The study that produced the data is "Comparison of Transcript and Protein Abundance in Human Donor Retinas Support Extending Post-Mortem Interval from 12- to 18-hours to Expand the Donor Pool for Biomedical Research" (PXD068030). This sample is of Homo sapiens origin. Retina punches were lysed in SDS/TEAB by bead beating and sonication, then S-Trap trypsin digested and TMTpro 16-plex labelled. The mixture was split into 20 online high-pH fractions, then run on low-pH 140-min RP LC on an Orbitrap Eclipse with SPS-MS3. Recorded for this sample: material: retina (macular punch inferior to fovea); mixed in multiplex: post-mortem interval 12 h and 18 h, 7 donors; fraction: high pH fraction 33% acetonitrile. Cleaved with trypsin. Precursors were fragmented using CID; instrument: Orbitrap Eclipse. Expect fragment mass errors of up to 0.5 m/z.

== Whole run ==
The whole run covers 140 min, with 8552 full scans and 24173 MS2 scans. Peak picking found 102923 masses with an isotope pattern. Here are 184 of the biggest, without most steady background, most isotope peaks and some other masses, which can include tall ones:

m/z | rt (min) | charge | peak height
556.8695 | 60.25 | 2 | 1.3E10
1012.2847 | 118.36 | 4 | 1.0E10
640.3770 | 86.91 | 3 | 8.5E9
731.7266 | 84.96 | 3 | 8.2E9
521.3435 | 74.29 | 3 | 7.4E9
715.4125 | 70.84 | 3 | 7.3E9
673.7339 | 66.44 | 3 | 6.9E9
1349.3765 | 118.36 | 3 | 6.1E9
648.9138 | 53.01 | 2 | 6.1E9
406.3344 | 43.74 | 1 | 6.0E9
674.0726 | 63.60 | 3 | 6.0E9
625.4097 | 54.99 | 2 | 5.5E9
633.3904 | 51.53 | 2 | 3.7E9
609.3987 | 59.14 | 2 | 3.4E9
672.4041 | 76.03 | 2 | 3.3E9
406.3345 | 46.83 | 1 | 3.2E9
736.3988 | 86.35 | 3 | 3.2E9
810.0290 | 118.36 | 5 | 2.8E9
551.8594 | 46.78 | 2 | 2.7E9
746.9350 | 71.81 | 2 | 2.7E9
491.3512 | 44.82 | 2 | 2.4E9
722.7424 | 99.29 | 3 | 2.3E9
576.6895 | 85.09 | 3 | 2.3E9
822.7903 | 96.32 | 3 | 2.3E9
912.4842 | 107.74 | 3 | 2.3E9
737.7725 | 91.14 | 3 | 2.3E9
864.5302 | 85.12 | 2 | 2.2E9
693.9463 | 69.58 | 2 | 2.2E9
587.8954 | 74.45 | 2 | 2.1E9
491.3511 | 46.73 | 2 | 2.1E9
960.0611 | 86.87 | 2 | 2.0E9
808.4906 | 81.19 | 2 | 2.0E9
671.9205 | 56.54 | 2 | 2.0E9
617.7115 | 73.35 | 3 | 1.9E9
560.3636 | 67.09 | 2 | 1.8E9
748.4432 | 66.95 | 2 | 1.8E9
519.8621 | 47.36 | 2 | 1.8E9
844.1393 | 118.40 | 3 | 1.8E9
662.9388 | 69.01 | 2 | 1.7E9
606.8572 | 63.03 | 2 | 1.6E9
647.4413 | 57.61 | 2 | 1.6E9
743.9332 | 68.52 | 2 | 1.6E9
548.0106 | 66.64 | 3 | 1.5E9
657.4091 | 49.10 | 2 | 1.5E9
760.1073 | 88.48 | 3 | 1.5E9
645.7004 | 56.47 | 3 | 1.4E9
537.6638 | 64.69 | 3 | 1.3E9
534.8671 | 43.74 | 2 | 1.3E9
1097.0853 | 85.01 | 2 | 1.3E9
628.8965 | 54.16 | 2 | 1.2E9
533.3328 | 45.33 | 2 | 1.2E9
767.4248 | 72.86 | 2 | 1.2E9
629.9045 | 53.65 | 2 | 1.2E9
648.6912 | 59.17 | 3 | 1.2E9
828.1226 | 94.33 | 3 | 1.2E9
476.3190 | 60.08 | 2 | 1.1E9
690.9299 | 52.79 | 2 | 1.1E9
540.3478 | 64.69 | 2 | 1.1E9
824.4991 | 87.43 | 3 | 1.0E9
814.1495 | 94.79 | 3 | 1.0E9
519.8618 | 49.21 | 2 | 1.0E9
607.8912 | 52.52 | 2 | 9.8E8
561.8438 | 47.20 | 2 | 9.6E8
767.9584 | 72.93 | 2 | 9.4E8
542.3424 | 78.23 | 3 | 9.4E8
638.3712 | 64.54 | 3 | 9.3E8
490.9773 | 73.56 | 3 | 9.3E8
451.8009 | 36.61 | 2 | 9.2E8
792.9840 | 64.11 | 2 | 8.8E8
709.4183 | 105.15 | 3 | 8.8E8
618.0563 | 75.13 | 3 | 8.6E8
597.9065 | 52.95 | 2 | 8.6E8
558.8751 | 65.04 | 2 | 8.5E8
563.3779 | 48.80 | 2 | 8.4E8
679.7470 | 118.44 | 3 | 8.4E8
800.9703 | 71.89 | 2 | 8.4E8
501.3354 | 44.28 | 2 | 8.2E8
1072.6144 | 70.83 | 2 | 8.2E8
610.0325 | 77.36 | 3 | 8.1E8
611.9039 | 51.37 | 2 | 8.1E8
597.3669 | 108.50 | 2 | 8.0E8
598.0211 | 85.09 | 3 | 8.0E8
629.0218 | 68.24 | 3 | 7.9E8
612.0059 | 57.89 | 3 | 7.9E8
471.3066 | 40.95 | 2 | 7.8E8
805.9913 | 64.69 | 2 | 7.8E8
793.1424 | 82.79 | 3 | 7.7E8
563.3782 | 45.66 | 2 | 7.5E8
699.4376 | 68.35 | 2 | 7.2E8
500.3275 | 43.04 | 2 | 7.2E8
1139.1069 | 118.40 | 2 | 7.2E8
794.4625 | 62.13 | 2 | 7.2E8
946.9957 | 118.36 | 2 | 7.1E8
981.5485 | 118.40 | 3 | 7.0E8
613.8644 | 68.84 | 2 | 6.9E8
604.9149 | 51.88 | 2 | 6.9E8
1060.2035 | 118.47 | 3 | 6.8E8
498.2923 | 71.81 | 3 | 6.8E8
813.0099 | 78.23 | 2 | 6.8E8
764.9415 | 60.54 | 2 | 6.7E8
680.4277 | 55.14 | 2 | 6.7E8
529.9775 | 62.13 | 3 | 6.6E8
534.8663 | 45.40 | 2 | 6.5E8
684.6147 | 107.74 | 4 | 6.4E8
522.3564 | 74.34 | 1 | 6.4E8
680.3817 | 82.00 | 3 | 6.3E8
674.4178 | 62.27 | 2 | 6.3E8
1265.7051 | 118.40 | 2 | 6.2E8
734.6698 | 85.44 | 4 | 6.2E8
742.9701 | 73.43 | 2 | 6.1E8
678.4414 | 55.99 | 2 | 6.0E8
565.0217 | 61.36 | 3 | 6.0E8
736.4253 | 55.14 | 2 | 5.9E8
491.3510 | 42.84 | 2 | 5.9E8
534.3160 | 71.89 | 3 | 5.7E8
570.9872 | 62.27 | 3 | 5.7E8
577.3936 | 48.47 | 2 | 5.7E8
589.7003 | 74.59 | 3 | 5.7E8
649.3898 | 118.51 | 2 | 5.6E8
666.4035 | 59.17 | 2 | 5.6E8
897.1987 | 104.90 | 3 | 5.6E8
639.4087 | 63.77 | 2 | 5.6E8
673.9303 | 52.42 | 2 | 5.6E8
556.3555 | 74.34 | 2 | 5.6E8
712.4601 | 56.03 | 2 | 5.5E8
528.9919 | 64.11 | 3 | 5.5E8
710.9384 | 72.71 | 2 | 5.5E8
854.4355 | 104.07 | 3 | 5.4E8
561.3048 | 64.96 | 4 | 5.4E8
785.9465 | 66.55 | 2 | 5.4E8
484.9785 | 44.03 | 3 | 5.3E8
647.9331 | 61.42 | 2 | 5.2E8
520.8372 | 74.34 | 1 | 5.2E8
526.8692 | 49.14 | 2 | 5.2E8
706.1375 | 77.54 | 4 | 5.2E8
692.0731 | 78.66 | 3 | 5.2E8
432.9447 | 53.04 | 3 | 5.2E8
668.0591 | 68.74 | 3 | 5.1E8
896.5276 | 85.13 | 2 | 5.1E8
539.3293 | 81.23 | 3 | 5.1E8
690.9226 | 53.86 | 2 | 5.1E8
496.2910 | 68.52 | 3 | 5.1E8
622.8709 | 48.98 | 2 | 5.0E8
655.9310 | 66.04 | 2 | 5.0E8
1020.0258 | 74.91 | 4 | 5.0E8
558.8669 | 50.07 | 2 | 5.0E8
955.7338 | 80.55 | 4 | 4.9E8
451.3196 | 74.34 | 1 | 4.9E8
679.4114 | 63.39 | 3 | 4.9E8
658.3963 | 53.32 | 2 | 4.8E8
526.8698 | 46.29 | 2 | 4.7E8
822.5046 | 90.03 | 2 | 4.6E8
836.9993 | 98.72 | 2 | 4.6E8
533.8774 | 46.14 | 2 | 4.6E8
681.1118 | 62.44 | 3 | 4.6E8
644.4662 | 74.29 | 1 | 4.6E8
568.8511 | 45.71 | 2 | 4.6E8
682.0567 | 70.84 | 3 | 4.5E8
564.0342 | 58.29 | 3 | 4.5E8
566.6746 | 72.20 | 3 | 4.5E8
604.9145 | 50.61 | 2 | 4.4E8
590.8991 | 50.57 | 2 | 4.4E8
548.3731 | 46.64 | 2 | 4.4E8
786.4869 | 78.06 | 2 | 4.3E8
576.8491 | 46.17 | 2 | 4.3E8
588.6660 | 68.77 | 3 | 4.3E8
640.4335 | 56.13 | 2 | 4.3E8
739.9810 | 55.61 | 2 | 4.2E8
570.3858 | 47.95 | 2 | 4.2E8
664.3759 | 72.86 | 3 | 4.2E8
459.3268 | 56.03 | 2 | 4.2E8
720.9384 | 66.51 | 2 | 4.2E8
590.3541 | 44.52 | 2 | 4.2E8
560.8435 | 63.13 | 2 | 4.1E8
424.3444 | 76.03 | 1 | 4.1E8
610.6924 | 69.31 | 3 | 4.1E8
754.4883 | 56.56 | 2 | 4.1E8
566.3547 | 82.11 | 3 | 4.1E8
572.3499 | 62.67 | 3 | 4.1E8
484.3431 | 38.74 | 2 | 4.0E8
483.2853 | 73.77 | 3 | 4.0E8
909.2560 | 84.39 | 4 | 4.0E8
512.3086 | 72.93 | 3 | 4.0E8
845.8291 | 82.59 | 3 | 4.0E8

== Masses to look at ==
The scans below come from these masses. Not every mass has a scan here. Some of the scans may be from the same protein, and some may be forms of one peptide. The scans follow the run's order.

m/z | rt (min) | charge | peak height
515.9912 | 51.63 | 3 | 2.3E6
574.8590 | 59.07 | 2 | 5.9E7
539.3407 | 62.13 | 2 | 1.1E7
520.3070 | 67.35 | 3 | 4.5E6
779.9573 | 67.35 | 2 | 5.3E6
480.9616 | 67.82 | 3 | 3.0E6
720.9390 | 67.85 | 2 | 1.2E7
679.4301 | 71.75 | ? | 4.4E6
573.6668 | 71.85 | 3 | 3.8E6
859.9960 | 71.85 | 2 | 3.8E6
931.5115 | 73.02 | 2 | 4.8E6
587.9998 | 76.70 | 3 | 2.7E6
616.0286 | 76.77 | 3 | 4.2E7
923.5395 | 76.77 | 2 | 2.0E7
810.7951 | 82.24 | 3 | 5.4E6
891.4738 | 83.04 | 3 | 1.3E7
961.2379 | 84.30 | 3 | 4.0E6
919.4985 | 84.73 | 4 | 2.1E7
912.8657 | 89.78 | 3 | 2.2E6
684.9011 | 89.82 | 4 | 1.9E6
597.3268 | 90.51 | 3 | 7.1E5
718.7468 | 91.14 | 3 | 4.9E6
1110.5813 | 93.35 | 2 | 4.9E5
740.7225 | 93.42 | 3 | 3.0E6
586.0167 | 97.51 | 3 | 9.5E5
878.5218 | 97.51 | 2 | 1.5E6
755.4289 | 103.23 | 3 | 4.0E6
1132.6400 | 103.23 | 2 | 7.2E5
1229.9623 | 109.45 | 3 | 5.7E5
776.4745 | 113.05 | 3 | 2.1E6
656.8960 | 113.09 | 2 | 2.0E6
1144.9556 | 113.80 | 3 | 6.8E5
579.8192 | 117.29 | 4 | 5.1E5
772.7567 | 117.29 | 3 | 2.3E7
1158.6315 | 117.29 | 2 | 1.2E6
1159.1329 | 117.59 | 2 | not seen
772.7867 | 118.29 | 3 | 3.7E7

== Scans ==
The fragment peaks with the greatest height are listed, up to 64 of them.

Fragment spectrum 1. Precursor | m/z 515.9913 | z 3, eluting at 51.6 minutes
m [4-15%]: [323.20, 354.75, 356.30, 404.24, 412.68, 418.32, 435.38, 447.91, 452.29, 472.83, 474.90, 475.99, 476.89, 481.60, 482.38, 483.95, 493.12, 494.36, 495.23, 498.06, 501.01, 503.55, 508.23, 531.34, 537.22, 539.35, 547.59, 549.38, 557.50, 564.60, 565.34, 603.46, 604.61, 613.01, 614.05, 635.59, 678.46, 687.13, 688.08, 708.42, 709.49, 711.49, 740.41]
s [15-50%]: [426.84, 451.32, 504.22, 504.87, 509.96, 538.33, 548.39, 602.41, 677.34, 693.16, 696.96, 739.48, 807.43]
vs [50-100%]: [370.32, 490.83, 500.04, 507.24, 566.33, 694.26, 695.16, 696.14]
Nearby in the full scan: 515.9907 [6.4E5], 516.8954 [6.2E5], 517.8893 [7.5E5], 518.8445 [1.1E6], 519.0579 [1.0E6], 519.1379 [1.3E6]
Annotation: y1 +K[TMTpro] at 451.32, y2 +S at 538.33, y3 +R at 694.26, y4 +L at 807.43, y4++ at 404.24, y5++ +S at 447.91, b1 +[TMTpro]-L at 418.32, b2 +F at 565.34, b4 +SS at 739.48, b4++ at 370.32, b5++ +L at 426.84, b6++ +R at 504.87, b7++ +S at 548.39, y1 iso1 at 452.29, y2 iso1 at 539.35, b4 iso1 at 740.41
Call: [TMTpro]-LFSSLRSK[TMTpro] (confidence 99%)
From: ATP-binding cassette sub-family C member 4 (ABCC4, O15439)

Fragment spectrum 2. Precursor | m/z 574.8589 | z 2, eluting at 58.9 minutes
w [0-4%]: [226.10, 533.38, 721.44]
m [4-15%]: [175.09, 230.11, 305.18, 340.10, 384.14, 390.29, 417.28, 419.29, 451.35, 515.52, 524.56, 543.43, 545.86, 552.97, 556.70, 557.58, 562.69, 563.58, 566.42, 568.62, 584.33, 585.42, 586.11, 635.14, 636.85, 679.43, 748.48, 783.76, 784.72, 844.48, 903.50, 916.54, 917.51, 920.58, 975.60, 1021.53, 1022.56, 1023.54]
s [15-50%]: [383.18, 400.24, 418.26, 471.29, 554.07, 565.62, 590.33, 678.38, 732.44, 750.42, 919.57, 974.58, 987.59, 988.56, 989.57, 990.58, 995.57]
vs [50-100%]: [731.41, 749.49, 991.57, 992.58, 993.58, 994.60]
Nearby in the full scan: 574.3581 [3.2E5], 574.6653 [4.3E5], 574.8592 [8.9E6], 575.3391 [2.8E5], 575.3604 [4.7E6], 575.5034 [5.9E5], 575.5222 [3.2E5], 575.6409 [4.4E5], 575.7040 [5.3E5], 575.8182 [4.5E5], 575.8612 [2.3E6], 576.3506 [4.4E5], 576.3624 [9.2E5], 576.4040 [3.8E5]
Annotation: y1 +R at 175.09, y4 +PGA at 400.24, y5 +A at 471.29, y6 +L at 584.33, y7 +F at 731.41, b1 +[TMTpro]-L at 418.26, b3 +FL at 678.38, b4 +A at 749.49, b6 +PG at 903.50, b7 +A at 974.58, y4-NH3 at 383.18, a1 at 390.29, a4 at 721.44, p-H2O++ at 565.62, y4-NH3 iso1 at 384.14, b1 iso1 at 419.29, y6 iso1 at 585.42, b3 iso1 at 679.43, y7 iso1 at 732.44, b4 iso1 at 750.42, b7 iso1 at 975.60
Call: [TMTpro]-LFLAPGAR (confidence 99%)
From: Regulator of G-protein signaling 9 (RGS9, O75916)

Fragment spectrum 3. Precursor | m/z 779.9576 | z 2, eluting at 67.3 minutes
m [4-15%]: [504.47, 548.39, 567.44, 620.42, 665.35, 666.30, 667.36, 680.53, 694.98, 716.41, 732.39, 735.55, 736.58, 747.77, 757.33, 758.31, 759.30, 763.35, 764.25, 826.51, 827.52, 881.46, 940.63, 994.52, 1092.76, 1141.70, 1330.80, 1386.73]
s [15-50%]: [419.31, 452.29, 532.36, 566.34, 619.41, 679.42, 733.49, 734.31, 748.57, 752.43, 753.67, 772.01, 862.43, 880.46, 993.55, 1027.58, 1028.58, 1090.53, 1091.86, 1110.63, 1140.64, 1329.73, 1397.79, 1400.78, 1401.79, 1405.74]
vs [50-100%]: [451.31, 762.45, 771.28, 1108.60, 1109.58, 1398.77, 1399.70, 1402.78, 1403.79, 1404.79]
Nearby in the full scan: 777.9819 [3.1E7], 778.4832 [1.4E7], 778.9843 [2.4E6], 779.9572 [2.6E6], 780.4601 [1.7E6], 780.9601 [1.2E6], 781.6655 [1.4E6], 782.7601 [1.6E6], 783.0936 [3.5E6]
Annotation: y1 +K[TMTpro] at 451.31, y2 +D at 566.34, y3 +L at 679.42, y4 +F at 826.51, y5 +N at 940.63, y6 +S at 1027.58, y7 +L at 1140.64, b1 +[TMTpro]-N at 419.31, b2 +L at 532.36, b3 +S at 619.41, b4 +N at 733.49, b5 +F at 880.46, b6 +L at 993.55, b7 +D at 1108.60, b4-NH3 at 716.41, b5-H2O at 862.43, b7-H2O at 1090.53, a2 at 504.47, p-H2O++ at 771.28, y1 iso1 at 452.29, y2 iso1 at 567.44, b3 iso1 at 620.42, y3 iso1 at 680.53, y4 iso1 at 827.52, b6 iso1 at 994.52, y6 iso1 at 1028.58, y7 iso1 at 1141.70
Call: [TMTpro]-NLSNFLDK[TMTpro] (confidence 99%)
From: Clathrin coat assembly protein AP180 (SNAP91, O60641) (or a close relative)

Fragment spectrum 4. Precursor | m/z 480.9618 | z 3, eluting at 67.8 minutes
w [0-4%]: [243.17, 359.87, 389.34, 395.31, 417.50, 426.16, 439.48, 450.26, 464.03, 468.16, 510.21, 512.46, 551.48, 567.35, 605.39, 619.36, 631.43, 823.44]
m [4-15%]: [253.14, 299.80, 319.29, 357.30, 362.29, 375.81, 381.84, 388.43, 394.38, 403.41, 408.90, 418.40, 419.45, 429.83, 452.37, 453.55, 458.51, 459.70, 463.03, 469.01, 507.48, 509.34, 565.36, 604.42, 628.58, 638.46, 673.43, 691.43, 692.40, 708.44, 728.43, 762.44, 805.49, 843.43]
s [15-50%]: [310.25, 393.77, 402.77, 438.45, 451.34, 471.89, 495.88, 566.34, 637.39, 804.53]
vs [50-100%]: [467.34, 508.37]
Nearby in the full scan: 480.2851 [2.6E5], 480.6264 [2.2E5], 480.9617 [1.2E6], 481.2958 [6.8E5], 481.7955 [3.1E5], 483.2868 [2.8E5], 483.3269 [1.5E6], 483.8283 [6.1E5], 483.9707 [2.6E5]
Annotation: y1 +K[TMTpro] at 451.34, y2 +G at 508.37, y3 +E at 637.39, y3++ at 319.29, y4++ +L at 375.81, y6++ +WS at 512.46, b1 +[TMTpro]-I at 418.40, b2 +W at 604.42, b3 +S at 691.43, b4 +L at 804.53, b4++ at 402.77, b5++ +E at 467.34, b6++ +G at 495.88, y3-H2O at 619.36, b3-H2O at 673.43, b4-H2O++ at 393.77, y1 iso1 at 452.37, y2 iso1 at 509.34, y3 iso1 at 638.46, b3 iso1 at 692.40, b4 iso1 at 805.49
Call: [TMTpro]-IWSLEGK[TMTpro] (confidence 99%)
From: Ribosome biogenesis protein WDR12 (WDR12, Q9GZL7)

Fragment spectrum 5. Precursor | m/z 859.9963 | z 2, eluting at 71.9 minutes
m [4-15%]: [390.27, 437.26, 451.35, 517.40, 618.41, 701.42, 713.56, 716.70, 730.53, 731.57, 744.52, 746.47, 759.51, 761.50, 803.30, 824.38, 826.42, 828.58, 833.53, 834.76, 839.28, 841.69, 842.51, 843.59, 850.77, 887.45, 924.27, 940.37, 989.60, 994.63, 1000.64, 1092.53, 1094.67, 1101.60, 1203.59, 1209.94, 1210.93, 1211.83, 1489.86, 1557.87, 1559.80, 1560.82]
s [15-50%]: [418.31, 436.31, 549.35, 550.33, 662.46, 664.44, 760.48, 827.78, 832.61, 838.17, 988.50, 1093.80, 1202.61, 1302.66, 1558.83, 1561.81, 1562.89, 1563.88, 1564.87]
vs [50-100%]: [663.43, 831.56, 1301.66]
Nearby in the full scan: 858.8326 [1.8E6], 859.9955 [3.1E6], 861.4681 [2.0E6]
Annotation: y7 at 701.42, y8 +W at 887.45, y9 +T at 988.50, y10 +I at 1101.60, y11 +T at 1202.61, y12 +V at 1301.66, b1 +[TMTpro]-I at 418.31, b2 +V at 517.40, b3 +T at 618.41, b4 +I at 731.57, b4-H2O at 713.56, b6-H2O at 1000.64, a1 at 390.27, y9 iso1 at 989.60, y11 iso1 at 1203.59, y12 iso1 at 1302.66
Call: [TMTpro]-IVTITWGGQNIGR (confidence 99%)
From: Filamin-A (FLNA, P21333)

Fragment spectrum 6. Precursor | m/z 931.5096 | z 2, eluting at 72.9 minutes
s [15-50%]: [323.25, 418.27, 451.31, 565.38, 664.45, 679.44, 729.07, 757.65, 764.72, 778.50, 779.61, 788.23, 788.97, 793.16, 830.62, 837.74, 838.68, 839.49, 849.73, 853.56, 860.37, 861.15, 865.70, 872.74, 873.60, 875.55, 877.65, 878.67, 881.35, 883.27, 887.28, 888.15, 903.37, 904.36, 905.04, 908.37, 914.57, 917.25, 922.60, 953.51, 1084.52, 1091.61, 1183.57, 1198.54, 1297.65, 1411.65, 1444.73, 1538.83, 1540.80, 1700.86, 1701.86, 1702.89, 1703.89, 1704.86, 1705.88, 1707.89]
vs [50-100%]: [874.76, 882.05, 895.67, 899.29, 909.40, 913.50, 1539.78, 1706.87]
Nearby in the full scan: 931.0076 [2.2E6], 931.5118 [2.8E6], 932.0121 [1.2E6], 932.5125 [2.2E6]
Annotation: y1 +K[TMTpro] at 451.31, y2 +N at 565.38, y3 +V at 664.45, y5 +C[Carbamidomethyl]E at 953.51, y6 +M at 1084.52, y7 +V at 1183.57, y9 +NF at 1444.73, b1 +[TMTpro]-I at 418.27, b3 +NF at 679.44, b4 +V at 778.50, b5 +M at 909.40, b7 +C[Carbamidomethyl]E at 1198.54, b8 +V at 1297.65, b9 +N at 1411.65, p-H2O++ at 922.60, b4 iso1 at 779.61
Call: [TMTpro]-INFVMC[Carbamidomethyl]EVNK[TMTpro] (confidence 99%)
From: BAG family molecular chaperone regulator 5 (BAG5, Q9UL15)

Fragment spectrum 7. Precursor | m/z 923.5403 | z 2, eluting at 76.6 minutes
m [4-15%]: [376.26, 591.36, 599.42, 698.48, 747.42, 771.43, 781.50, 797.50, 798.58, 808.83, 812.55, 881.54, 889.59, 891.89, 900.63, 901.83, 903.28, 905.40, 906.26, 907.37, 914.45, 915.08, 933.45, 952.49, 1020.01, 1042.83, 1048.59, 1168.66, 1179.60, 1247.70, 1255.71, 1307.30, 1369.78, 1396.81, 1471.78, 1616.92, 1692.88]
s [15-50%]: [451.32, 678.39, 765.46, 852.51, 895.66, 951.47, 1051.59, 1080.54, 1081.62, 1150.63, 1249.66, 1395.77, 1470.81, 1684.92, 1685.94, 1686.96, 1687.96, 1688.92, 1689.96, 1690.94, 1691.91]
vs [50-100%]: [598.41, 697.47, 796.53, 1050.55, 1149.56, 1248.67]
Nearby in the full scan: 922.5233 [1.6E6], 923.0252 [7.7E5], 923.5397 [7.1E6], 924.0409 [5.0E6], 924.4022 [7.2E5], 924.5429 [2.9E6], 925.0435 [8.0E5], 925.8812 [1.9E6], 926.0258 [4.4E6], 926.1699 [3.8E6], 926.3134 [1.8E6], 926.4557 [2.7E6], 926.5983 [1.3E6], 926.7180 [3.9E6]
Annotation: y1 +K[TMTpro] at 451.32, y2 +F at 598.41, y3 +V at 697.47, y4 +V at 796.53, y5 +V at 895.66, y6 +W at 1081.62, y7 +S at 1168.66, y8 +S at 1255.71, y9 +N at 1369.78, y10 +T at 1470.81, b1 +[TMTpro]-A at 376.26, b3 +TN at 591.36, b4 +S at 678.39, b5 +S at 765.46, b6 +W at 951.47, b7 +V at 1050.55, b8 +V at 1149.56, b9 +V at 1248.67, b10 +F at 1395.77, b5-H2O at 747.42, b6-H2O at 933.45, p-H2O++ at 914.45, y2 iso1 at 599.42, y3 iso1 at 698.48, y4 iso1 at 797.50, b6 iso1 at 952.49, b7 iso1 at 1051.59, b8 iso1 at 1150.63, b9 iso1 at 1249.66, b10 iso1 at 1396.81, y10 iso1 at 1471.78
Call: [TMTpro]-ATNSSWVVVFK[TMTpro] (confidence 99%)
From: Clathrin coat assembly protein AP180 (SNAP91, O60641)

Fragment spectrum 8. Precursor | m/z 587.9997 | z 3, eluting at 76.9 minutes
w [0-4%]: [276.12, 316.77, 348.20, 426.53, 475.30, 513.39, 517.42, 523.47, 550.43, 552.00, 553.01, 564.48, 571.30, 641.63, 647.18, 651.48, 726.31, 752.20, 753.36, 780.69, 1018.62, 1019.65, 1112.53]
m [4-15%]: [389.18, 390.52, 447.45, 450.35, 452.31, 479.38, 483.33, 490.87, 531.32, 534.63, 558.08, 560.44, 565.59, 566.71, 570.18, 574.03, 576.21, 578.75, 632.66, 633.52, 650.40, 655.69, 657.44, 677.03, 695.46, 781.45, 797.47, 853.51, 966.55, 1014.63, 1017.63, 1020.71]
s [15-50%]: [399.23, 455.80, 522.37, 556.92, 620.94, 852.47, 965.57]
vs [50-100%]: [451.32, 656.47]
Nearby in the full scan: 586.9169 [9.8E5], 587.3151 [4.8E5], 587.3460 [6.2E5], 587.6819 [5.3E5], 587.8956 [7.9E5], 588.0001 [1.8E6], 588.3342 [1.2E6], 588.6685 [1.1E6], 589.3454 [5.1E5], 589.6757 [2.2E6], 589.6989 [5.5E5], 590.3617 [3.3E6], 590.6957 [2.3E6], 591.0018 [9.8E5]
Annotation: y1 +K[TMTpro] at 451.32, y2 +A at 522.37, y3 +Q at 650.40, y4 +M[Oxidation] at 797.47, y4++ at 399.23, y5++ +I at 455.80, b3 +[TMTpro]-WDF at 753.36, b4 +V at 852.47, b5 +I at 965.57, b5++ at 483.33, b6 +M[Oxidation] at 1112.53, b6++ at 556.92, b7++ +Q at 620.94, b8++ +A at 656.47, y1 iso1 at 452.31, y2 iso1 at 523.47, y3 iso1 at 651.48, b4 iso1 at 853.51, b5 iso1 at 966.55
Call: [TMTpro]-WDFVIM[Oxidation]QAK[TMTpro] (confidence 99%)
From: Regulator of G-protein signaling 9 (RGS9, O75916)

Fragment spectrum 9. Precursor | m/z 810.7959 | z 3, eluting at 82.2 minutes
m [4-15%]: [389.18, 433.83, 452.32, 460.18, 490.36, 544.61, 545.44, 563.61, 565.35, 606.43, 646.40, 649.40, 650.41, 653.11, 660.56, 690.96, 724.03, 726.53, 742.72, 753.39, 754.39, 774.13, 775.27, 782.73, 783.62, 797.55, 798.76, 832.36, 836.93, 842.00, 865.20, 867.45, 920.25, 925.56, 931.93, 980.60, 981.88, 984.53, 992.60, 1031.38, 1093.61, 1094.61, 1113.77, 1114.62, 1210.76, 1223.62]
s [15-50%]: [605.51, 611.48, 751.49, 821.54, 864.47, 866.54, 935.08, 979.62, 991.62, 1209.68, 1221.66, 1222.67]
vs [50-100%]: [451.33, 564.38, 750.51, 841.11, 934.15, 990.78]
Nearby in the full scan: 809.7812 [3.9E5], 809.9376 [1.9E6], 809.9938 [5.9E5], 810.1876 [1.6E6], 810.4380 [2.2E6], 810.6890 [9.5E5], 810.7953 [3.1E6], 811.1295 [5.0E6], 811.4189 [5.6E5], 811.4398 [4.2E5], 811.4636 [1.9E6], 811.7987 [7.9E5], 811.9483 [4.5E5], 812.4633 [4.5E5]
Annotation: y1 +K[TMTpro] at 451.33, y2 +L at 564.38, y3 +W at 750.51, y4 +A at 821.54, y5 +Y at 984.53, y7 +PQ at 1209.68, y7++ at 605.51, y9++ +NQ at 726.53, b4 at 753.39, b5 +L at 866.54, b6 +I at 979.62, b7 +N at 1093.61, b8 +Q at 1221.66, b8++ at 611.48, b10++ +PQ at 724.03, b12++ +YA at 841.11, b13++ +W at 934.15, b14++ +L at 990.78, y2 iso1 at 565.35, y3 iso1 at 751.49, b4 iso1 at 754.39, b5 iso1 at 867.45, b6 iso1 at 980.60, y7 iso1 at 1210.76, b8 iso1 at 1222.67
Call: [TMTpro]-M[Oxidation]STLLINQPQYAWLK[TMTpro] (confidence 99%)
From: Alpha-aminoadipic semialdehyde dehydrogenase (ALDH7A1, P49419)

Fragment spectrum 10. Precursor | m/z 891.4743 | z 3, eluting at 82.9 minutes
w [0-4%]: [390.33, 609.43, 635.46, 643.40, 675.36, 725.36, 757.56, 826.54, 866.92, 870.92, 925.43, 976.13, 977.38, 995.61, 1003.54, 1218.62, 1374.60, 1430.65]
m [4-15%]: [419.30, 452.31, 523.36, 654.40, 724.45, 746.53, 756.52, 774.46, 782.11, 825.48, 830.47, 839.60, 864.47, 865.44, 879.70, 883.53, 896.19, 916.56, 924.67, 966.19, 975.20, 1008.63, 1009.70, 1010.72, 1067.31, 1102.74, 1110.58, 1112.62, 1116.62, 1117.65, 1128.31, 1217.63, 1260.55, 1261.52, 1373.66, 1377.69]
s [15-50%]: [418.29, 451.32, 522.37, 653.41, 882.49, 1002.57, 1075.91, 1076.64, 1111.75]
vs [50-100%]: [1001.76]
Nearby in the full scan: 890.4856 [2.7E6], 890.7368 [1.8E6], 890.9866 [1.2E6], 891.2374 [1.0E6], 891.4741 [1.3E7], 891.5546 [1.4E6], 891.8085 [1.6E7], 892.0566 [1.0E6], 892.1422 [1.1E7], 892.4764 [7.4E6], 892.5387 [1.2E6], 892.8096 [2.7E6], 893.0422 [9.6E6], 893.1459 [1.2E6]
Annotation: y1 +K[TMTpro] at 451.32, y2 +A at 522.37, y3 +M at 653.41, y4 +A at 724.45, y5 +T at 825.48, y6 +G at 882.49, y7 +I at 995.61, y8 +D at 1110.58, y20++ at 1128.31, b1 +[TMTpro]-L at 418.29, b4 +PGA at 643.40, b5 +I at 756.52, b6 +C[Carbamidomethyl] at 916.56, b8 +SL at 1116.62, b9 +T at 1217.63, b10 +C[Carbamidomethyl] at 1377.69, b12++ +GG at 746.53, b13++ +A at 782.11, b14++ +D at 839.60, b15++ +I at 896.19, b16++ +G at 924.67, b17++ +T at 975.20, b18++ +A at 1010.72, b19++ +M at 1075.91, b20++ +A at 1111.75, y3-H2O at 635.46, y6-H2O at 864.47, b14-H2O++ at 830.47, b17-H2O++ at 966.19, b18-H2O++ at 1001.76, b19-H2O++ at 1067.31, b20-H2O++ at 1102.74, a1 at 390.33, b1 iso1 at 419.30, y1 iso1 at 452.31, y2 iso1 at 523.36, y3 iso1 at 654.40, y4 iso1 at 725.36, b5 iso1 at 757.56, y5 iso1 at 826.54, y6 iso1 at 883.53, b8 iso1 at 1117.65, b9 iso1 at 1218.62
Call: [TMTpro]-LPGAIC[Carbamidomethyl]SLTC[Carbamidomethyl]GGADIGTAMAK[TMTpro] (confidence 99%)
From: Alpha-aminoadipic semialdehyde dehydrogenase (ALDH7A1, P49419)

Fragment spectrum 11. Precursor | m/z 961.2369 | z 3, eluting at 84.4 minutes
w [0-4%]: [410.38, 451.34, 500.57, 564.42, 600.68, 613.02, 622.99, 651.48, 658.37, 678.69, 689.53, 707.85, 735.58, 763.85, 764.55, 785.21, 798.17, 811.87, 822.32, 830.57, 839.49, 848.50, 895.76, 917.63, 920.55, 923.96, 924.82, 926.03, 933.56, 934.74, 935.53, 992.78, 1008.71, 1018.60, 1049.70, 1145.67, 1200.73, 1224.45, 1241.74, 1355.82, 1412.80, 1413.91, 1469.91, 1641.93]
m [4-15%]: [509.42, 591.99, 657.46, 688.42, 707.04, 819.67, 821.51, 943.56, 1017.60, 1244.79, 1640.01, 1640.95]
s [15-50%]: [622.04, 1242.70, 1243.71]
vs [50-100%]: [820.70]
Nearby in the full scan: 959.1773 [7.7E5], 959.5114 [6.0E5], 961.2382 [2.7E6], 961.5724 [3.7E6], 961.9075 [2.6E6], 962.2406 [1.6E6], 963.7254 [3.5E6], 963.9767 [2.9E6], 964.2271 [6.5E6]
Annotation: y5 at 819.67, y7 +PT at 1017.60, y7++ at 509.42, y9 +PQ at 1242.70, y9++ at 622.04, y10++ +I at 678.69, y11++ +N at 735.58, b4 at 688.42, b10++ at 657.46, b11 +V at 1412.80, b11++ at 707.04, b12++ +N at 763.85, b13 +I at 1640.01, b13++ at 820.70, b4 iso1 at 689.53, y7 iso1 at 1018.60, y9 iso1 at 1243.71, b11 iso1 at 1413.91, b13 iso1 at 1640.95
Call: [TMTpro]-VANVPNTSLLVNIPQPTPASLK[TMTpro] (confidence 99%)
From: Transcriptional repressor p66-alpha (GATAD2A, Q86YP4)

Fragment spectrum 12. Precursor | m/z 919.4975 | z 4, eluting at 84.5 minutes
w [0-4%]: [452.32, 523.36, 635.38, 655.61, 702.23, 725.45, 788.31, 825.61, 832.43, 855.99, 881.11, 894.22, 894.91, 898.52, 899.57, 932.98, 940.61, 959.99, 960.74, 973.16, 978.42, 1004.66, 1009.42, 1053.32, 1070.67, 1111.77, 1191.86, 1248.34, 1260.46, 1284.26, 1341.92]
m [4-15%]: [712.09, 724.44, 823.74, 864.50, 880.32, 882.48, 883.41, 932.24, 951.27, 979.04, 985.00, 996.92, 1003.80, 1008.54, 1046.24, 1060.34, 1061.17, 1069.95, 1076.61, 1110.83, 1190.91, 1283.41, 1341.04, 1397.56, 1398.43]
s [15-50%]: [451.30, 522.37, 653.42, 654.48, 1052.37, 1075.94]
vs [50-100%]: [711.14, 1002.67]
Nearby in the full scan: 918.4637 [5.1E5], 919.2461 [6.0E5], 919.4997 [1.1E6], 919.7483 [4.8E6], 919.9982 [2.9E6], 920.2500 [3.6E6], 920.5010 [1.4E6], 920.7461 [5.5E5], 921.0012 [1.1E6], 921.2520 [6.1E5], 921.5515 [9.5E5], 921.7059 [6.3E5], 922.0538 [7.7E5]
Against scan 10, the neutral mass is about 1002.56 Da heavier. Shared peaks include scan 10's y1, y2, y3, y4, y5 and y6. Moved by the same mass, divided by the ion's charge: scan 10's b13++ to 1283.41 (b19++ here), b14++ to 1341.04 (b20++ here).
Annotation: y1 +K[TMTpro] at 451.30, y2 +A at 522.37, y3 +M at 653.42, y4 +A at 724.44, y5 +T at 825.61, y6 +G at 882.48, b7++ at 711.14, b11++ at 880.32, b14++ +C[Carbamidomethyl]SL at 1060.34, b15++ +T at 1110.83, b19++ at 1283.41, b20++ +D at 1341.04, y3-H2O at 635.38, y6-H2O at 864.50, y1 iso1 at 452.32, y2 iso1 at 523.36, y4 iso1 at 725.45, y6 iso1 at 883.41
Call: [TMTpro]-VLEDNK[TMTpro]LPGAIC[Carbamidomethyl]SLTC[Carbamidomethyl]GGADIGTAMAK[TMTpro] (confidence 99%)
From: Alpha-aminoadipic semialdehyde dehydrogenase (ALDH7A1, P49419)

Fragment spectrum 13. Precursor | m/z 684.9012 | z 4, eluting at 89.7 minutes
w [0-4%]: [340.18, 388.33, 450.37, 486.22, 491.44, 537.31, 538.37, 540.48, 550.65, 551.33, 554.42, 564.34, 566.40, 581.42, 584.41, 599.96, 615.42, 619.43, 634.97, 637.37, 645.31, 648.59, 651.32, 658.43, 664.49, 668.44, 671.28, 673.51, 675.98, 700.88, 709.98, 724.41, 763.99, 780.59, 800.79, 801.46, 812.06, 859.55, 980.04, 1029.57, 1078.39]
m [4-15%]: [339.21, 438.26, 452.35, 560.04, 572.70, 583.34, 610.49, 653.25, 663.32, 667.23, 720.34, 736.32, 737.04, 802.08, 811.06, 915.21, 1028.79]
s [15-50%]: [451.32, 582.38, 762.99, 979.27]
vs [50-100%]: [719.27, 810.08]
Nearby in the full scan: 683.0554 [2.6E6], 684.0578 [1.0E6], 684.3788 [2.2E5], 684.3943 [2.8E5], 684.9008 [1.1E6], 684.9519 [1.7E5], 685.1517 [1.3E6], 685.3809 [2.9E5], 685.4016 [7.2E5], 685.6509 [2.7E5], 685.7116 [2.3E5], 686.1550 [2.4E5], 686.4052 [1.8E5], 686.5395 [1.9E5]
Annotation: y1 +K[TMTpro] at 451.32, y2 +M at 582.38, y4 +VV at 780.59, y7++ +PLQ at 560.04, b7++ at 736.32, b8++ +F at 810.08, b10++ +PL at 915.21, b11++ +Q at 979.27, b12++ +V at 1028.79, y1 iso1 at 452.35, y2 iso1 at 583.34
Call: [TMTpro]-TFK[TMTpro]DEELFPLQVVMK[TMTpro] (confidence 99%)
From: WASH complex subunit 4 (WASHC4, Q2M389)

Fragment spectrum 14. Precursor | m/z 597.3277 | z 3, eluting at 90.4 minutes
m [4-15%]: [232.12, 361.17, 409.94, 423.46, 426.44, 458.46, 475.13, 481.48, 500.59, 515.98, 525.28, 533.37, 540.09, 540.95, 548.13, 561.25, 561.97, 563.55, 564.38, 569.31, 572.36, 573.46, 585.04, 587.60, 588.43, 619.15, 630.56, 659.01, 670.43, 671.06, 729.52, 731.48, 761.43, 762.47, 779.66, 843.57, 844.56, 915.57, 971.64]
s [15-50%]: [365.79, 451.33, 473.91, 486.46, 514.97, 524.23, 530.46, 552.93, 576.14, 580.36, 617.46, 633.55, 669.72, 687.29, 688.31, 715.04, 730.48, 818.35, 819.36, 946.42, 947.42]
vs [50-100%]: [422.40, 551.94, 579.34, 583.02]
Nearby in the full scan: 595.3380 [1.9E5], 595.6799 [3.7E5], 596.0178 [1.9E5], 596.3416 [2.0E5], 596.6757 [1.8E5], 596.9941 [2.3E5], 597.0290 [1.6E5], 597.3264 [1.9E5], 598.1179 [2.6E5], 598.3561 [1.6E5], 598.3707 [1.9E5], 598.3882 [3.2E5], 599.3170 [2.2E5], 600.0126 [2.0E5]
Annotation: y2 +GR at 232.12, y3 +E at 361.17, y4 +Y at 524.23, y5 +Y at 687.29, y6 +M at 818.35, y6++ at 409.94, y7 +Q at 946.42, y7++ at 473.91, y8++ +L at 530.46, b3 +[TMTpro]-ALQ at 617.46, b4 +L at 730.48, b5 +L at 843.57, b6 +Q at 971.64, b6++ at 486.46, b7++ +M at 551.94, b8++ +Y at 633.55, b9++ +Y at 715.04, b10++ +E at 779.66, y4 iso1 at 525.28, y5 iso1 at 688.31, b4 iso1 at 731.48, y6 iso1 at 819.36, b5 iso1 at 844.56, y7 iso1 at 947.42
Call: [TMTpro]-ALQLLQMYYEGR as its M+1 isotope (confidence 99%)
From: RNA cytidine acetyltransferase (NAT10, Q9H0A0)

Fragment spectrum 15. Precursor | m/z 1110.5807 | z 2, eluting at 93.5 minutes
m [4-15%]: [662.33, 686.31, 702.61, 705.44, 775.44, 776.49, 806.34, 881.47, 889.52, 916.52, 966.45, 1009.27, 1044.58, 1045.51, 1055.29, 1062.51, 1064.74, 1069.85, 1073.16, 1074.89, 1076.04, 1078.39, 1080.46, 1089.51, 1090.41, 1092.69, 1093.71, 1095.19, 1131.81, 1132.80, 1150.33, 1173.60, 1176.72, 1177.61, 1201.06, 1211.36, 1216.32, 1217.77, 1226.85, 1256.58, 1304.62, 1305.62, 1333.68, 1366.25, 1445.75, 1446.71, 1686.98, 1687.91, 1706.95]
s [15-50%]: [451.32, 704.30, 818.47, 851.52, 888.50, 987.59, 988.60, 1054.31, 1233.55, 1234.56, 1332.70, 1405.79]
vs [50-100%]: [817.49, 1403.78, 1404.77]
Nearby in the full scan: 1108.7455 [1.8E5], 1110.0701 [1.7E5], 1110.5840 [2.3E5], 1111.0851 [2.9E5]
Annotation: y7 at 806.34, y9 +PW at 1089.51, y10 +S at 1176.72, y11 +G at 1233.55, y12 +V at 1332.70, y13 +L at 1445.75, b4 at 775.44, b5 +L at 888.50, b6 +V at 987.59, b7 +G at 1044.58, y5 or b3 at 662.33, b5 iso1 at 889.52, b6 iso1 at 988.60, y9 iso1 at 1090.41, y11 iso1 at 1234.56, y12 iso1 at 1333.68
Call: [TMTpro]-GNWLLVGSPWSGFPENR (confidence 90%)
From: Integrin alpha-2 (ITGA2, P17301)

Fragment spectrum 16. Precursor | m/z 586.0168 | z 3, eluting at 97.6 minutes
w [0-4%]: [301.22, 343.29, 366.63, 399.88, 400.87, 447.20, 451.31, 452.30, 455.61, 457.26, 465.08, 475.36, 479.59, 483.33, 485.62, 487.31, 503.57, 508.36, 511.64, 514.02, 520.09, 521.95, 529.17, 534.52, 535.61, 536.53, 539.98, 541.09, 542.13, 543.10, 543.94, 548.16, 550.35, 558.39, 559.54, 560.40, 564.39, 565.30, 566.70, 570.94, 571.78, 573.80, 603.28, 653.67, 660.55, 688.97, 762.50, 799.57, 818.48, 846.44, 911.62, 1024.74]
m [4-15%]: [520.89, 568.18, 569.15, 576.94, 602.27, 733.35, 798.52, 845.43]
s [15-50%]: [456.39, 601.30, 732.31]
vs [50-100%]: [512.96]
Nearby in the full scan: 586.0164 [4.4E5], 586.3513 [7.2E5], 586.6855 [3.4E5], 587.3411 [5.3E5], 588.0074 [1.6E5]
Annotation: y5 at 601.30, y6 +M at 732.31, y7 +L at 845.43, y9++ +LL at 536.53, b5 at 798.52, b6 +L at 911.62, b6++ at 456.39, b7 +L at 1024.74, b7++ at 512.96, y5 iso1 at 602.27, y6 iso1 at 733.35, b5 iso1 at 799.57, y7 iso1 at 846.44
Call: [TMTpro]-LGLPLLLMPEEAR (confidence 99%)
From: tRNA-splicing endonuclease subunit Sen34 (TSEN34, Q9BSV6)

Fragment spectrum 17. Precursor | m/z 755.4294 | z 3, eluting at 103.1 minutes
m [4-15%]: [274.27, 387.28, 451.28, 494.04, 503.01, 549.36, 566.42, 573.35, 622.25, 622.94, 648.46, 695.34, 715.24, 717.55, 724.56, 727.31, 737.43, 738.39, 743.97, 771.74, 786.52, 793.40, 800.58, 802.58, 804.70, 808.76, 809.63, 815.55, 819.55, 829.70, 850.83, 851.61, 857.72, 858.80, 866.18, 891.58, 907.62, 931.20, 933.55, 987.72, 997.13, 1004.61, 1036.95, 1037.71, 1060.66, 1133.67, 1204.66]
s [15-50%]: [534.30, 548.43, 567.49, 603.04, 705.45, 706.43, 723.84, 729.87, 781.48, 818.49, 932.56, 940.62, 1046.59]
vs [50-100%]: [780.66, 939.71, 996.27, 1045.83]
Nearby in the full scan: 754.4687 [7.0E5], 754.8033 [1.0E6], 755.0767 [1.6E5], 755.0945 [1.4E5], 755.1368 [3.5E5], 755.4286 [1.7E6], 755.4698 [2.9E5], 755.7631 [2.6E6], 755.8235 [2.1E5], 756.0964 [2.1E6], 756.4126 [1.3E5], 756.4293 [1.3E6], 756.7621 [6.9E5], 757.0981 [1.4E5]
Annotation: y2 +VR at 274.27, y3 +I at 387.28, y4 +F at 534.30, y5 +N at 648.46, y6 +G at 705.45, y7 +L at 818.49, y8 +N at 932.56, y9 +Q at 1060.66, y10++ +A at 566.42, b3 +[TMTpro]-LWI at 717.55, b4 +S at 804.70, b5 +S at 891.58, b6 +L at 1004.61, b7 +E at 1133.67, b8 +A at 1204.66, b8++ at 603.04, b10++ +QN at 723.84, b11++ +L at 780.66, b13++ +GN at 866.18, b14++ +F at 939.71, b15++ +I at 996.27, b16++ +V at 1045.83, b4-H2O at 786.52, y6 iso1 at 706.43, y7 iso1 at 819.55, y8 iso1 at 933.55
Call: [TMTpro]-LWISSLEAQNLGNFIVR (confidence 99%)
From: Regulator of G-protein signaling 9 (RGS9, O75916)

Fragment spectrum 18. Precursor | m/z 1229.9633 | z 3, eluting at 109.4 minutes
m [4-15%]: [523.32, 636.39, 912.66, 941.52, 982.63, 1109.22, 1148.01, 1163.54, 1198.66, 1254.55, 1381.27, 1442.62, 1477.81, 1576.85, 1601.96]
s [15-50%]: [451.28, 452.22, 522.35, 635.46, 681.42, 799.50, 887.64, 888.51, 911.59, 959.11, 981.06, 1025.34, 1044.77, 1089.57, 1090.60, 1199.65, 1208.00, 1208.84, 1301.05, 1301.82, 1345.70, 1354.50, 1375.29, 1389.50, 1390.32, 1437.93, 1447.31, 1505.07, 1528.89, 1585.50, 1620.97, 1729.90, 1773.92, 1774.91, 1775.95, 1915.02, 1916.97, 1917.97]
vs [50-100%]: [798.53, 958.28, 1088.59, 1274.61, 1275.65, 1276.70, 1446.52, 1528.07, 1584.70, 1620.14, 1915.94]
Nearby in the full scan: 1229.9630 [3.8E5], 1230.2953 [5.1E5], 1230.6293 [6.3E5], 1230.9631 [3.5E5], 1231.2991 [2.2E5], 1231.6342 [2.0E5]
Annotation: y1 +K[TMTpro] at 451.28, y2 +A at 522.35, y3 +L at 635.46, y4 +Y at 798.53, y5 +I at 911.59, y6 +A at 982.63, y13 at 1773.92, y13++ at 887.64, y15++ +QW at 1044.77, y18++ +PTQ at 1208.00, y19++ +W at 1301.05, b3 +[TMTpro]-FQT at 681.42, b5 +PY at 941.52, b6 +F at 1088.59, b7 +W at 1274.61, b12 at 1915.02, b12++ at 958.28, b20++ at 1389.50, y18-H2O++ at 1198.66, y2 iso1 at 523.32, y4 iso1 at 799.50, y5 iso1 at 912.66, b6 iso1 at 1089.57
Call: [TMTpro]-FQTPYFWPTQQWPAEDTDYAIYLAK[TMTpro] (confidence 99%)
From: Regulator of G-protein signaling 9 (RGS9, O75916)

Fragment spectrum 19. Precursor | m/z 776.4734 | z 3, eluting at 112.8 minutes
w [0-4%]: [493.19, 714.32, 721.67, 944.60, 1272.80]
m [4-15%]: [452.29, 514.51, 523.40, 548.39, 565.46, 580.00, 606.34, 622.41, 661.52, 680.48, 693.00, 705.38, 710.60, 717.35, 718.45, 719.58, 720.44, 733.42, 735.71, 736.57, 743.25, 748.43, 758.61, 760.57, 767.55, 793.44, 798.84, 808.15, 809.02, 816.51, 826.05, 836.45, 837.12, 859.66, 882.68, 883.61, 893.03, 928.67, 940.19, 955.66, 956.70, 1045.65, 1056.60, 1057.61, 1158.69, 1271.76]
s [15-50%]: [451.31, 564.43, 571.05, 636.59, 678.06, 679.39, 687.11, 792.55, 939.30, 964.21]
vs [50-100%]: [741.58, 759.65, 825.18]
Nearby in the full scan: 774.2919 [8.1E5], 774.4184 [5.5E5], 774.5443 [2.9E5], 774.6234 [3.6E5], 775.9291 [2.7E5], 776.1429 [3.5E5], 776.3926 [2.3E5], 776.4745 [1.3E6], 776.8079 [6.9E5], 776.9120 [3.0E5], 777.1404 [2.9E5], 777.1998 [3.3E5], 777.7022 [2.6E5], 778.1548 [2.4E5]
Annotation: y1 +K[TMTpro] at 451.31, y2 +L at 564.43, y3 +D at 679.39, y4 +I at 792.55, y5 +Y at 955.66, y6 +T at 1056.60, b5 at 816.51, b6 +Q at 944.60, b7 +T at 1045.65, b7++ at 523.40, b8 +L at 1158.69, b8++ at 580.00, b9 +I at 1271.76, b9++ at 636.59, b10++ +T at 687.11, b12++ +YI at 825.18, b13++ +D at 882.68, b14++ +L at 939.30, y3-H2O at 661.52, b8-H2O++ at 571.05, b10-H2O++ at 678.06, b11-H2O++ at 759.65, y1 iso1 at 452.29, y2 iso1 at 565.46, y3 iso1 at 680.48, y4 iso1 at 793.44, y5 iso1 at 956.70, y6 iso1 at 1057.61, b9 iso1 at 1272.80
Call: [TMTpro]-AVIEVQTLITYIDLK[TMTpro] (confidence 99%)
From: BAG family molecular chaperone regulator 5 (BAG5, Q9UL15)

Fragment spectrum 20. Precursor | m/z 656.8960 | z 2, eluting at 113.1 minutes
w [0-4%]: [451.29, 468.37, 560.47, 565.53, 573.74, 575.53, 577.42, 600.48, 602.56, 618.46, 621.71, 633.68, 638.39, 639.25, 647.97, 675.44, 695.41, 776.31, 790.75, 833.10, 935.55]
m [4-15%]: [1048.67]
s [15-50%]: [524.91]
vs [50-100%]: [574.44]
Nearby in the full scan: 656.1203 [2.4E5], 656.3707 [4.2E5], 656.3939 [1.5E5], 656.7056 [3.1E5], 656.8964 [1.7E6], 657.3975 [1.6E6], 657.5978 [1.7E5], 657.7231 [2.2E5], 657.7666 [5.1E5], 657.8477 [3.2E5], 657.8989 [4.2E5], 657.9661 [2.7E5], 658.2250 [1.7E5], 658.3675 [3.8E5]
Annotation: y6 at 695.41, b3 +[TMTpro]-SLL at 618.46, b4 +G at 675.44, b6 +PY at 935.55, b7 +L at 1048.67
Call: [TMTpro]-SLLGPYLVF (confidence 90%)
From: RNA cytidine acetyltransferase (NAT10, Q9H0A0)

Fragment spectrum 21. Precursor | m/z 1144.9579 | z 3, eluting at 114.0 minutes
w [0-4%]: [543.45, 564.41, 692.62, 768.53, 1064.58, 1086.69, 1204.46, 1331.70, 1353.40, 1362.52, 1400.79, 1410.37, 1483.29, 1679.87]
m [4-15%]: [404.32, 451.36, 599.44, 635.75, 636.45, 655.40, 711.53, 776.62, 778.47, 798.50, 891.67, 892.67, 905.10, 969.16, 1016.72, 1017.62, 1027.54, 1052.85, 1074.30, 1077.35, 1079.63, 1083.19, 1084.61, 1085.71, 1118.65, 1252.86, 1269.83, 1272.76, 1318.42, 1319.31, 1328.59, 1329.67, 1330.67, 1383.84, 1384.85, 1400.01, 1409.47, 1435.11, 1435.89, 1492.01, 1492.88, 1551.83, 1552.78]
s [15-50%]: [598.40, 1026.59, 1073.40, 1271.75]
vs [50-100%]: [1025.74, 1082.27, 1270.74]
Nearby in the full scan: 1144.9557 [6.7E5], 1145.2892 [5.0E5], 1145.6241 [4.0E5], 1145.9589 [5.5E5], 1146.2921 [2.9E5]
Annotation: y1 +K[TMTpro] at 451.36, y2 +F at 598.40, y3 +I at 711.53, y4 +S at 798.50, y6 +DL at 1026.59, y8 +PF at 1270.74, y8++ at 635.75, y9 +L at 1383.84, y9++ at 692.62, b1 +[TMTpro]-V at 404.32, b5 at 778.47, b8 +GPF at 1079.63, b13 at 1551.83, b13++ at 776.62, b14 +Q at 1679.87, b15++ +E at 905.10, b16++ +Q at 969.16, b17++ +L at 1025.74, b18++ +L at 1082.27, b22++ at 1318.42, b25++ +SIF at 1492.01, b9-H2O at 1118.65, b17-H2O++ at 1016.72, b24-H2O++ at 1409.47, y2 iso1 at 599.44, y6 iso1 at 1027.54, y8 iso1 at 1271.75, y9 iso1 at 1384.85, b13 iso1 at 1552.78
Call: [TMTpro]-VSGTEGPFGTSNIQEQLLPFDLSIFK[TMTpro] (confidence 90%)
From: Nischarin (NISCH, Q9Y2I1)

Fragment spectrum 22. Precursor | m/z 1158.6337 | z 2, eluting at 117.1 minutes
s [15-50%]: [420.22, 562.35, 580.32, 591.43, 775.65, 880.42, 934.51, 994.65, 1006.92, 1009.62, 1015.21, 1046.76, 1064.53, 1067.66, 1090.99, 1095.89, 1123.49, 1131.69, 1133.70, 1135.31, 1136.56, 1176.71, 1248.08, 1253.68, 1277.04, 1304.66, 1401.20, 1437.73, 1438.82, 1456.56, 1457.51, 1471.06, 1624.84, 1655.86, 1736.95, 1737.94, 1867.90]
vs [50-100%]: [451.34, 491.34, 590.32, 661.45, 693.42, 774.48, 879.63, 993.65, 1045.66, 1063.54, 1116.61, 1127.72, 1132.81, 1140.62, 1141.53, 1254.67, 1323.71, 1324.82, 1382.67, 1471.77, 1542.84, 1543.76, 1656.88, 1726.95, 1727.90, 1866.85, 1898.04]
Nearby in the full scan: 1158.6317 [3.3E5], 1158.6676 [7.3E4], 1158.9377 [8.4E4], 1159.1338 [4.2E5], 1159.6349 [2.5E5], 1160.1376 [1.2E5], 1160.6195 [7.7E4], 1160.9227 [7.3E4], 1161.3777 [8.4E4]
Annotation: y1 +K[TMTpro] at 451.34, y2 +E at 580.32, y3 +L at 693.42, y4 +W at 879.63, y5 +N at 993.65, y6 +F at 1140.62, y7 +L at 1253.68, y8 +E at 1382.67, y9 +C[Carbamidomethyl] at 1542.84, y10 +L at 1655.86, y11 +A at 1726.95, b1 +[TMTpro]-D at 420.22, b2 +A at 491.34, b3 +V at 590.32, b4 +A at 661.45, b5 +L at 774.48, b6 +C[Carbamidomethyl] at 934.51, b7 +E at 1063.54, b8 +L at 1176.71, b9 +F at 1323.71, b10 +N at 1437.73, b12 +WL at 1736.95, a3 at 562.35, b5 iso1 at 775.65, y5 iso1 at 994.65, b7 iso1 at 1064.53, b9 iso1 at 1324.82, b10 iso1 at 1438.82, b12 iso1 at 1737.94
Call: [TMTpro]-DAVALC[Carbamidomethyl]ELFNWLEK[TMTpro] (confidence 99%)
From: Xaa-Pro aminopeptidase 1 (XPNPEP1, Q9NQW7)

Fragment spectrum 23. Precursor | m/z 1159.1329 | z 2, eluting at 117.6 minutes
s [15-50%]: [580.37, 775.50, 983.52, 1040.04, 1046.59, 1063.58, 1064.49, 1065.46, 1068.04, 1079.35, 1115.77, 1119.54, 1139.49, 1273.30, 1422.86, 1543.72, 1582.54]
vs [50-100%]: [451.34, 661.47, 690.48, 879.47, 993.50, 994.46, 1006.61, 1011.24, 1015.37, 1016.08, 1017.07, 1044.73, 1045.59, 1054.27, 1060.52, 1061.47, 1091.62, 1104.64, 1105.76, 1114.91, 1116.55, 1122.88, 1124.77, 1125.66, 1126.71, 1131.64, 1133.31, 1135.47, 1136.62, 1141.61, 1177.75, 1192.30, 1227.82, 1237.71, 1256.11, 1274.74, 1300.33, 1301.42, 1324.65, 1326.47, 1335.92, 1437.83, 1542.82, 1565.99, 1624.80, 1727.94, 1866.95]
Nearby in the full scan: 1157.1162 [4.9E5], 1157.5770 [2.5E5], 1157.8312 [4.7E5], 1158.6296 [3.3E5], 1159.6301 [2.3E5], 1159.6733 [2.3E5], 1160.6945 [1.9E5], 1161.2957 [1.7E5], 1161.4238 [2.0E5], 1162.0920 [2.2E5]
Annotation: y1 +K[TMTpro] at 451.34, y2 +E at 580.37, y4 +WL at 879.47, y5 +N[Deamidated] at 994.46, y6 +F at 1141.61, y11 at 1727.94, b4 at 661.47, b7 +LC[Carbamidomethyl]E at 1063.58, b11 at 1624.80, b13 +LE at 1866.95
Call: [TMTpro]-DAVALC[Carbamidomethyl]ELFN[Deamidated]WLEK[TMTpro] (confidence 35%); else [TMTpro]-DAVALC[Carbamidomethyl]ELFNWLEK[TMTpro] as its M+1 isotope (confidence 30%)
Deamidation and a 13C precursor both add about 1 Da.
From: Xaa-Pro aminopeptidase 1 (XPNPEP1, Q9NQW7), if the peptide is right

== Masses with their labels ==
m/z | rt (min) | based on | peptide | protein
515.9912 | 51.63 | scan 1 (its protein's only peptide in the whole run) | [TMTpro]-LFSSLRSK[TMTpro] | ABCC4 (rests on one peptide)
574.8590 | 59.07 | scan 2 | [TMTpro]-LFLAPGAR | RGS9
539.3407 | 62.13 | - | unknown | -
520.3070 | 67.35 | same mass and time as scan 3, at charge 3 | [TMTpro]-NLSNFLDK[TMTpro] | SNAP91 (or a close relative)
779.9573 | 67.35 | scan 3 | [TMTpro]-NLSNFLDK[TMTpro] | SNAP91 (or a close relative)
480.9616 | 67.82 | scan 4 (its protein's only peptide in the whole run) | [TMTpro]-IWSLEGK[TMTpro] | WDR12 (rests on one peptide)
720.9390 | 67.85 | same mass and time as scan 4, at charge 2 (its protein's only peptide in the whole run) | [TMTpro]-IWSLEGK[TMTpro] | WDR12 (rests on one peptide)
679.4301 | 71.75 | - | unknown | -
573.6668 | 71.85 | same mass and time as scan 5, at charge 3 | [TMTpro]-IVTITWGGQNIGR | FLNA
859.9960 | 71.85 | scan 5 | [TMTpro]-IVTITWGGQNIGR | FLNA
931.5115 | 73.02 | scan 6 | [TMTpro]-INFVMC[Carbamidomethyl]EVNK[TMTpro] | BAG5
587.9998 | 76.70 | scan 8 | [TMTpro]-WDFVIM[Oxidation]QAK[TMTpro] | RGS9
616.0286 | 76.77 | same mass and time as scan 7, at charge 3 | [TMTpro]-ATNSSWVVVFK[TMTpro] | SNAP91
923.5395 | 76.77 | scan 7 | [TMTpro]-ATNSSWVVVFK[TMTpro] | SNAP91
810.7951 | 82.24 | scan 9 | [TMTpro]-M[Oxidation]STLLINQPQYAWLK[TMTpro] | ALDH7A1
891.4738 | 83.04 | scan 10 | [TMTpro]-LPGAIC[Carbamidomethyl]SLTC[Carbamidomethyl]GGADIGTAMAK[TMTpro] | ALDH7A1
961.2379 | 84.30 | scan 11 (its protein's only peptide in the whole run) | [TMTpro]-VANVPNTSLLVNIPQPTPASLK[TMTpro] | GATAD2A (rests on one peptide)
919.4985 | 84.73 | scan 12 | [TMTpro]-VLEDNK[TMTpro]LPGAIC[Carbamidomethyl]SLTC[Carbamidomethyl]GGADIGTAMAK[TMTpro] | ALDH7A1
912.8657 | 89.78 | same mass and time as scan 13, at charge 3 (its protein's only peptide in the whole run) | [TMTpro]-TFK[TMTpro]DEELFPLQVVMK[TMTpro] | WASHC4 (rests on one peptide)
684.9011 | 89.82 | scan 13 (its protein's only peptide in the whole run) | [TMTpro]-TFK[TMTpro]DEELFPLQVVMK[TMTpro] | WASHC4 (rests on one peptide)
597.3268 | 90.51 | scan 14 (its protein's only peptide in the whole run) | [TMTpro]-ALQLLQMYYEGR as its M+1 isotope | NAT10 (rests on one peptide)
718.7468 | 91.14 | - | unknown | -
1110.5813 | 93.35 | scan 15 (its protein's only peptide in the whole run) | [TMTpro]-GNWLLVGSPWSGFPENR | ITGA2 (rests on one peptide)
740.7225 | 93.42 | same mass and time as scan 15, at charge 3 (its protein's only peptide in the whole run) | [TMTpro]-GNWLLVGSPWSGFPENR | ITGA2 (rests on one peptide)
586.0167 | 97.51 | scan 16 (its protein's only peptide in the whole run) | [TMTpro]-LGLPLLLMPEEAR | TSEN34 (rests on one peptide)
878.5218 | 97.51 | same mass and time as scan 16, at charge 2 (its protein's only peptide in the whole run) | [TMTpro]-LGLPLLLMPEEAR | TSEN34 (rests on one peptide)
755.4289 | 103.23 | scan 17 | [TMTpro]-LWISSLEAQNLGNFIVR | RGS9
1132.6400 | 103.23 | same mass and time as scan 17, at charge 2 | [TMTpro]-LWISSLEAQNLGNFIVR | RGS9
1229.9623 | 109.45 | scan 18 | [TMTpro]-FQTPYFWPTQQWPAEDTDYAIYLAK[TMTpro] | RGS9
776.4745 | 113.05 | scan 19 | [TMTpro]-AVIEVQTLITYIDLK[TMTpro] | BAG5
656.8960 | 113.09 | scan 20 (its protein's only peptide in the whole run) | [TMTpro]-SLLGPYLVF | NAT10 (rests on one peptide)
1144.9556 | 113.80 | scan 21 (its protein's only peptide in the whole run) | [TMTpro]-VSGTEGPFGTSNIQEQLLPFDLSIFK[TMTpro] | NISCH (rests on one peptide)
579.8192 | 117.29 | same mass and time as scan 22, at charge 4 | [TMTpro]-DAVALC[Carbamidomethyl]ELFNWLEK[TMTpro] | XPNPEP1
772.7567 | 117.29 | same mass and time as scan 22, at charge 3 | [TMTpro]-DAVALC[Carbamidomethyl]ELFNWLEK[TMTpro] | XPNPEP1
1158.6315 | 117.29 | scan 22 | [TMTpro]-DAVALC[Carbamidomethyl]ELFNWLEK[TMTpro] | XPNPEP1
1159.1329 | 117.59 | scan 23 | [TMTpro]-DAVALC[Carbamidomethyl]ELFN[Deamidated]WLEK[TMTpro] (only a guess) | XPNPEP1, if the peptide is right
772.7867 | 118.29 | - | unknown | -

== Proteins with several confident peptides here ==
- Scans 2, 8, 17 and 18: 4 peptides of Regulator of G-protein signaling 9 (RGS9, O75916). These scans cover residues 63-79, 103-127, 155-163 and 356-363 of its 674 residues.
- Scans 3 and 7: 2 peptides of Clathrin coat assembly protein AP180 (SNAP91, O60641). These scans cover residues 67-77 and 105-112 of its 907 residues. 1 of the peptides could also come from a close relative.
- Scans 6 and 19: 2 peptides of BAG family molecular chaperone regulator 5 (BAG5, Q9UL15). These scans cover residues 186-195 and 335-349 of its 447 residues.
- Scans 9, 10 and 12: 3 peptides of Alpha-aminoadipic semialdehyde dehydrogenase (ALDH7A1, P49419). These scans cover residues 29-43 and 237-263 of its 539 residues.
- Scans 14 and 20: 2 peptides of RNA cytidine acetyltransferase (NAT10, Q9H0A0). These scans cover residues 400-408 and 644-655 of its 1025 residues.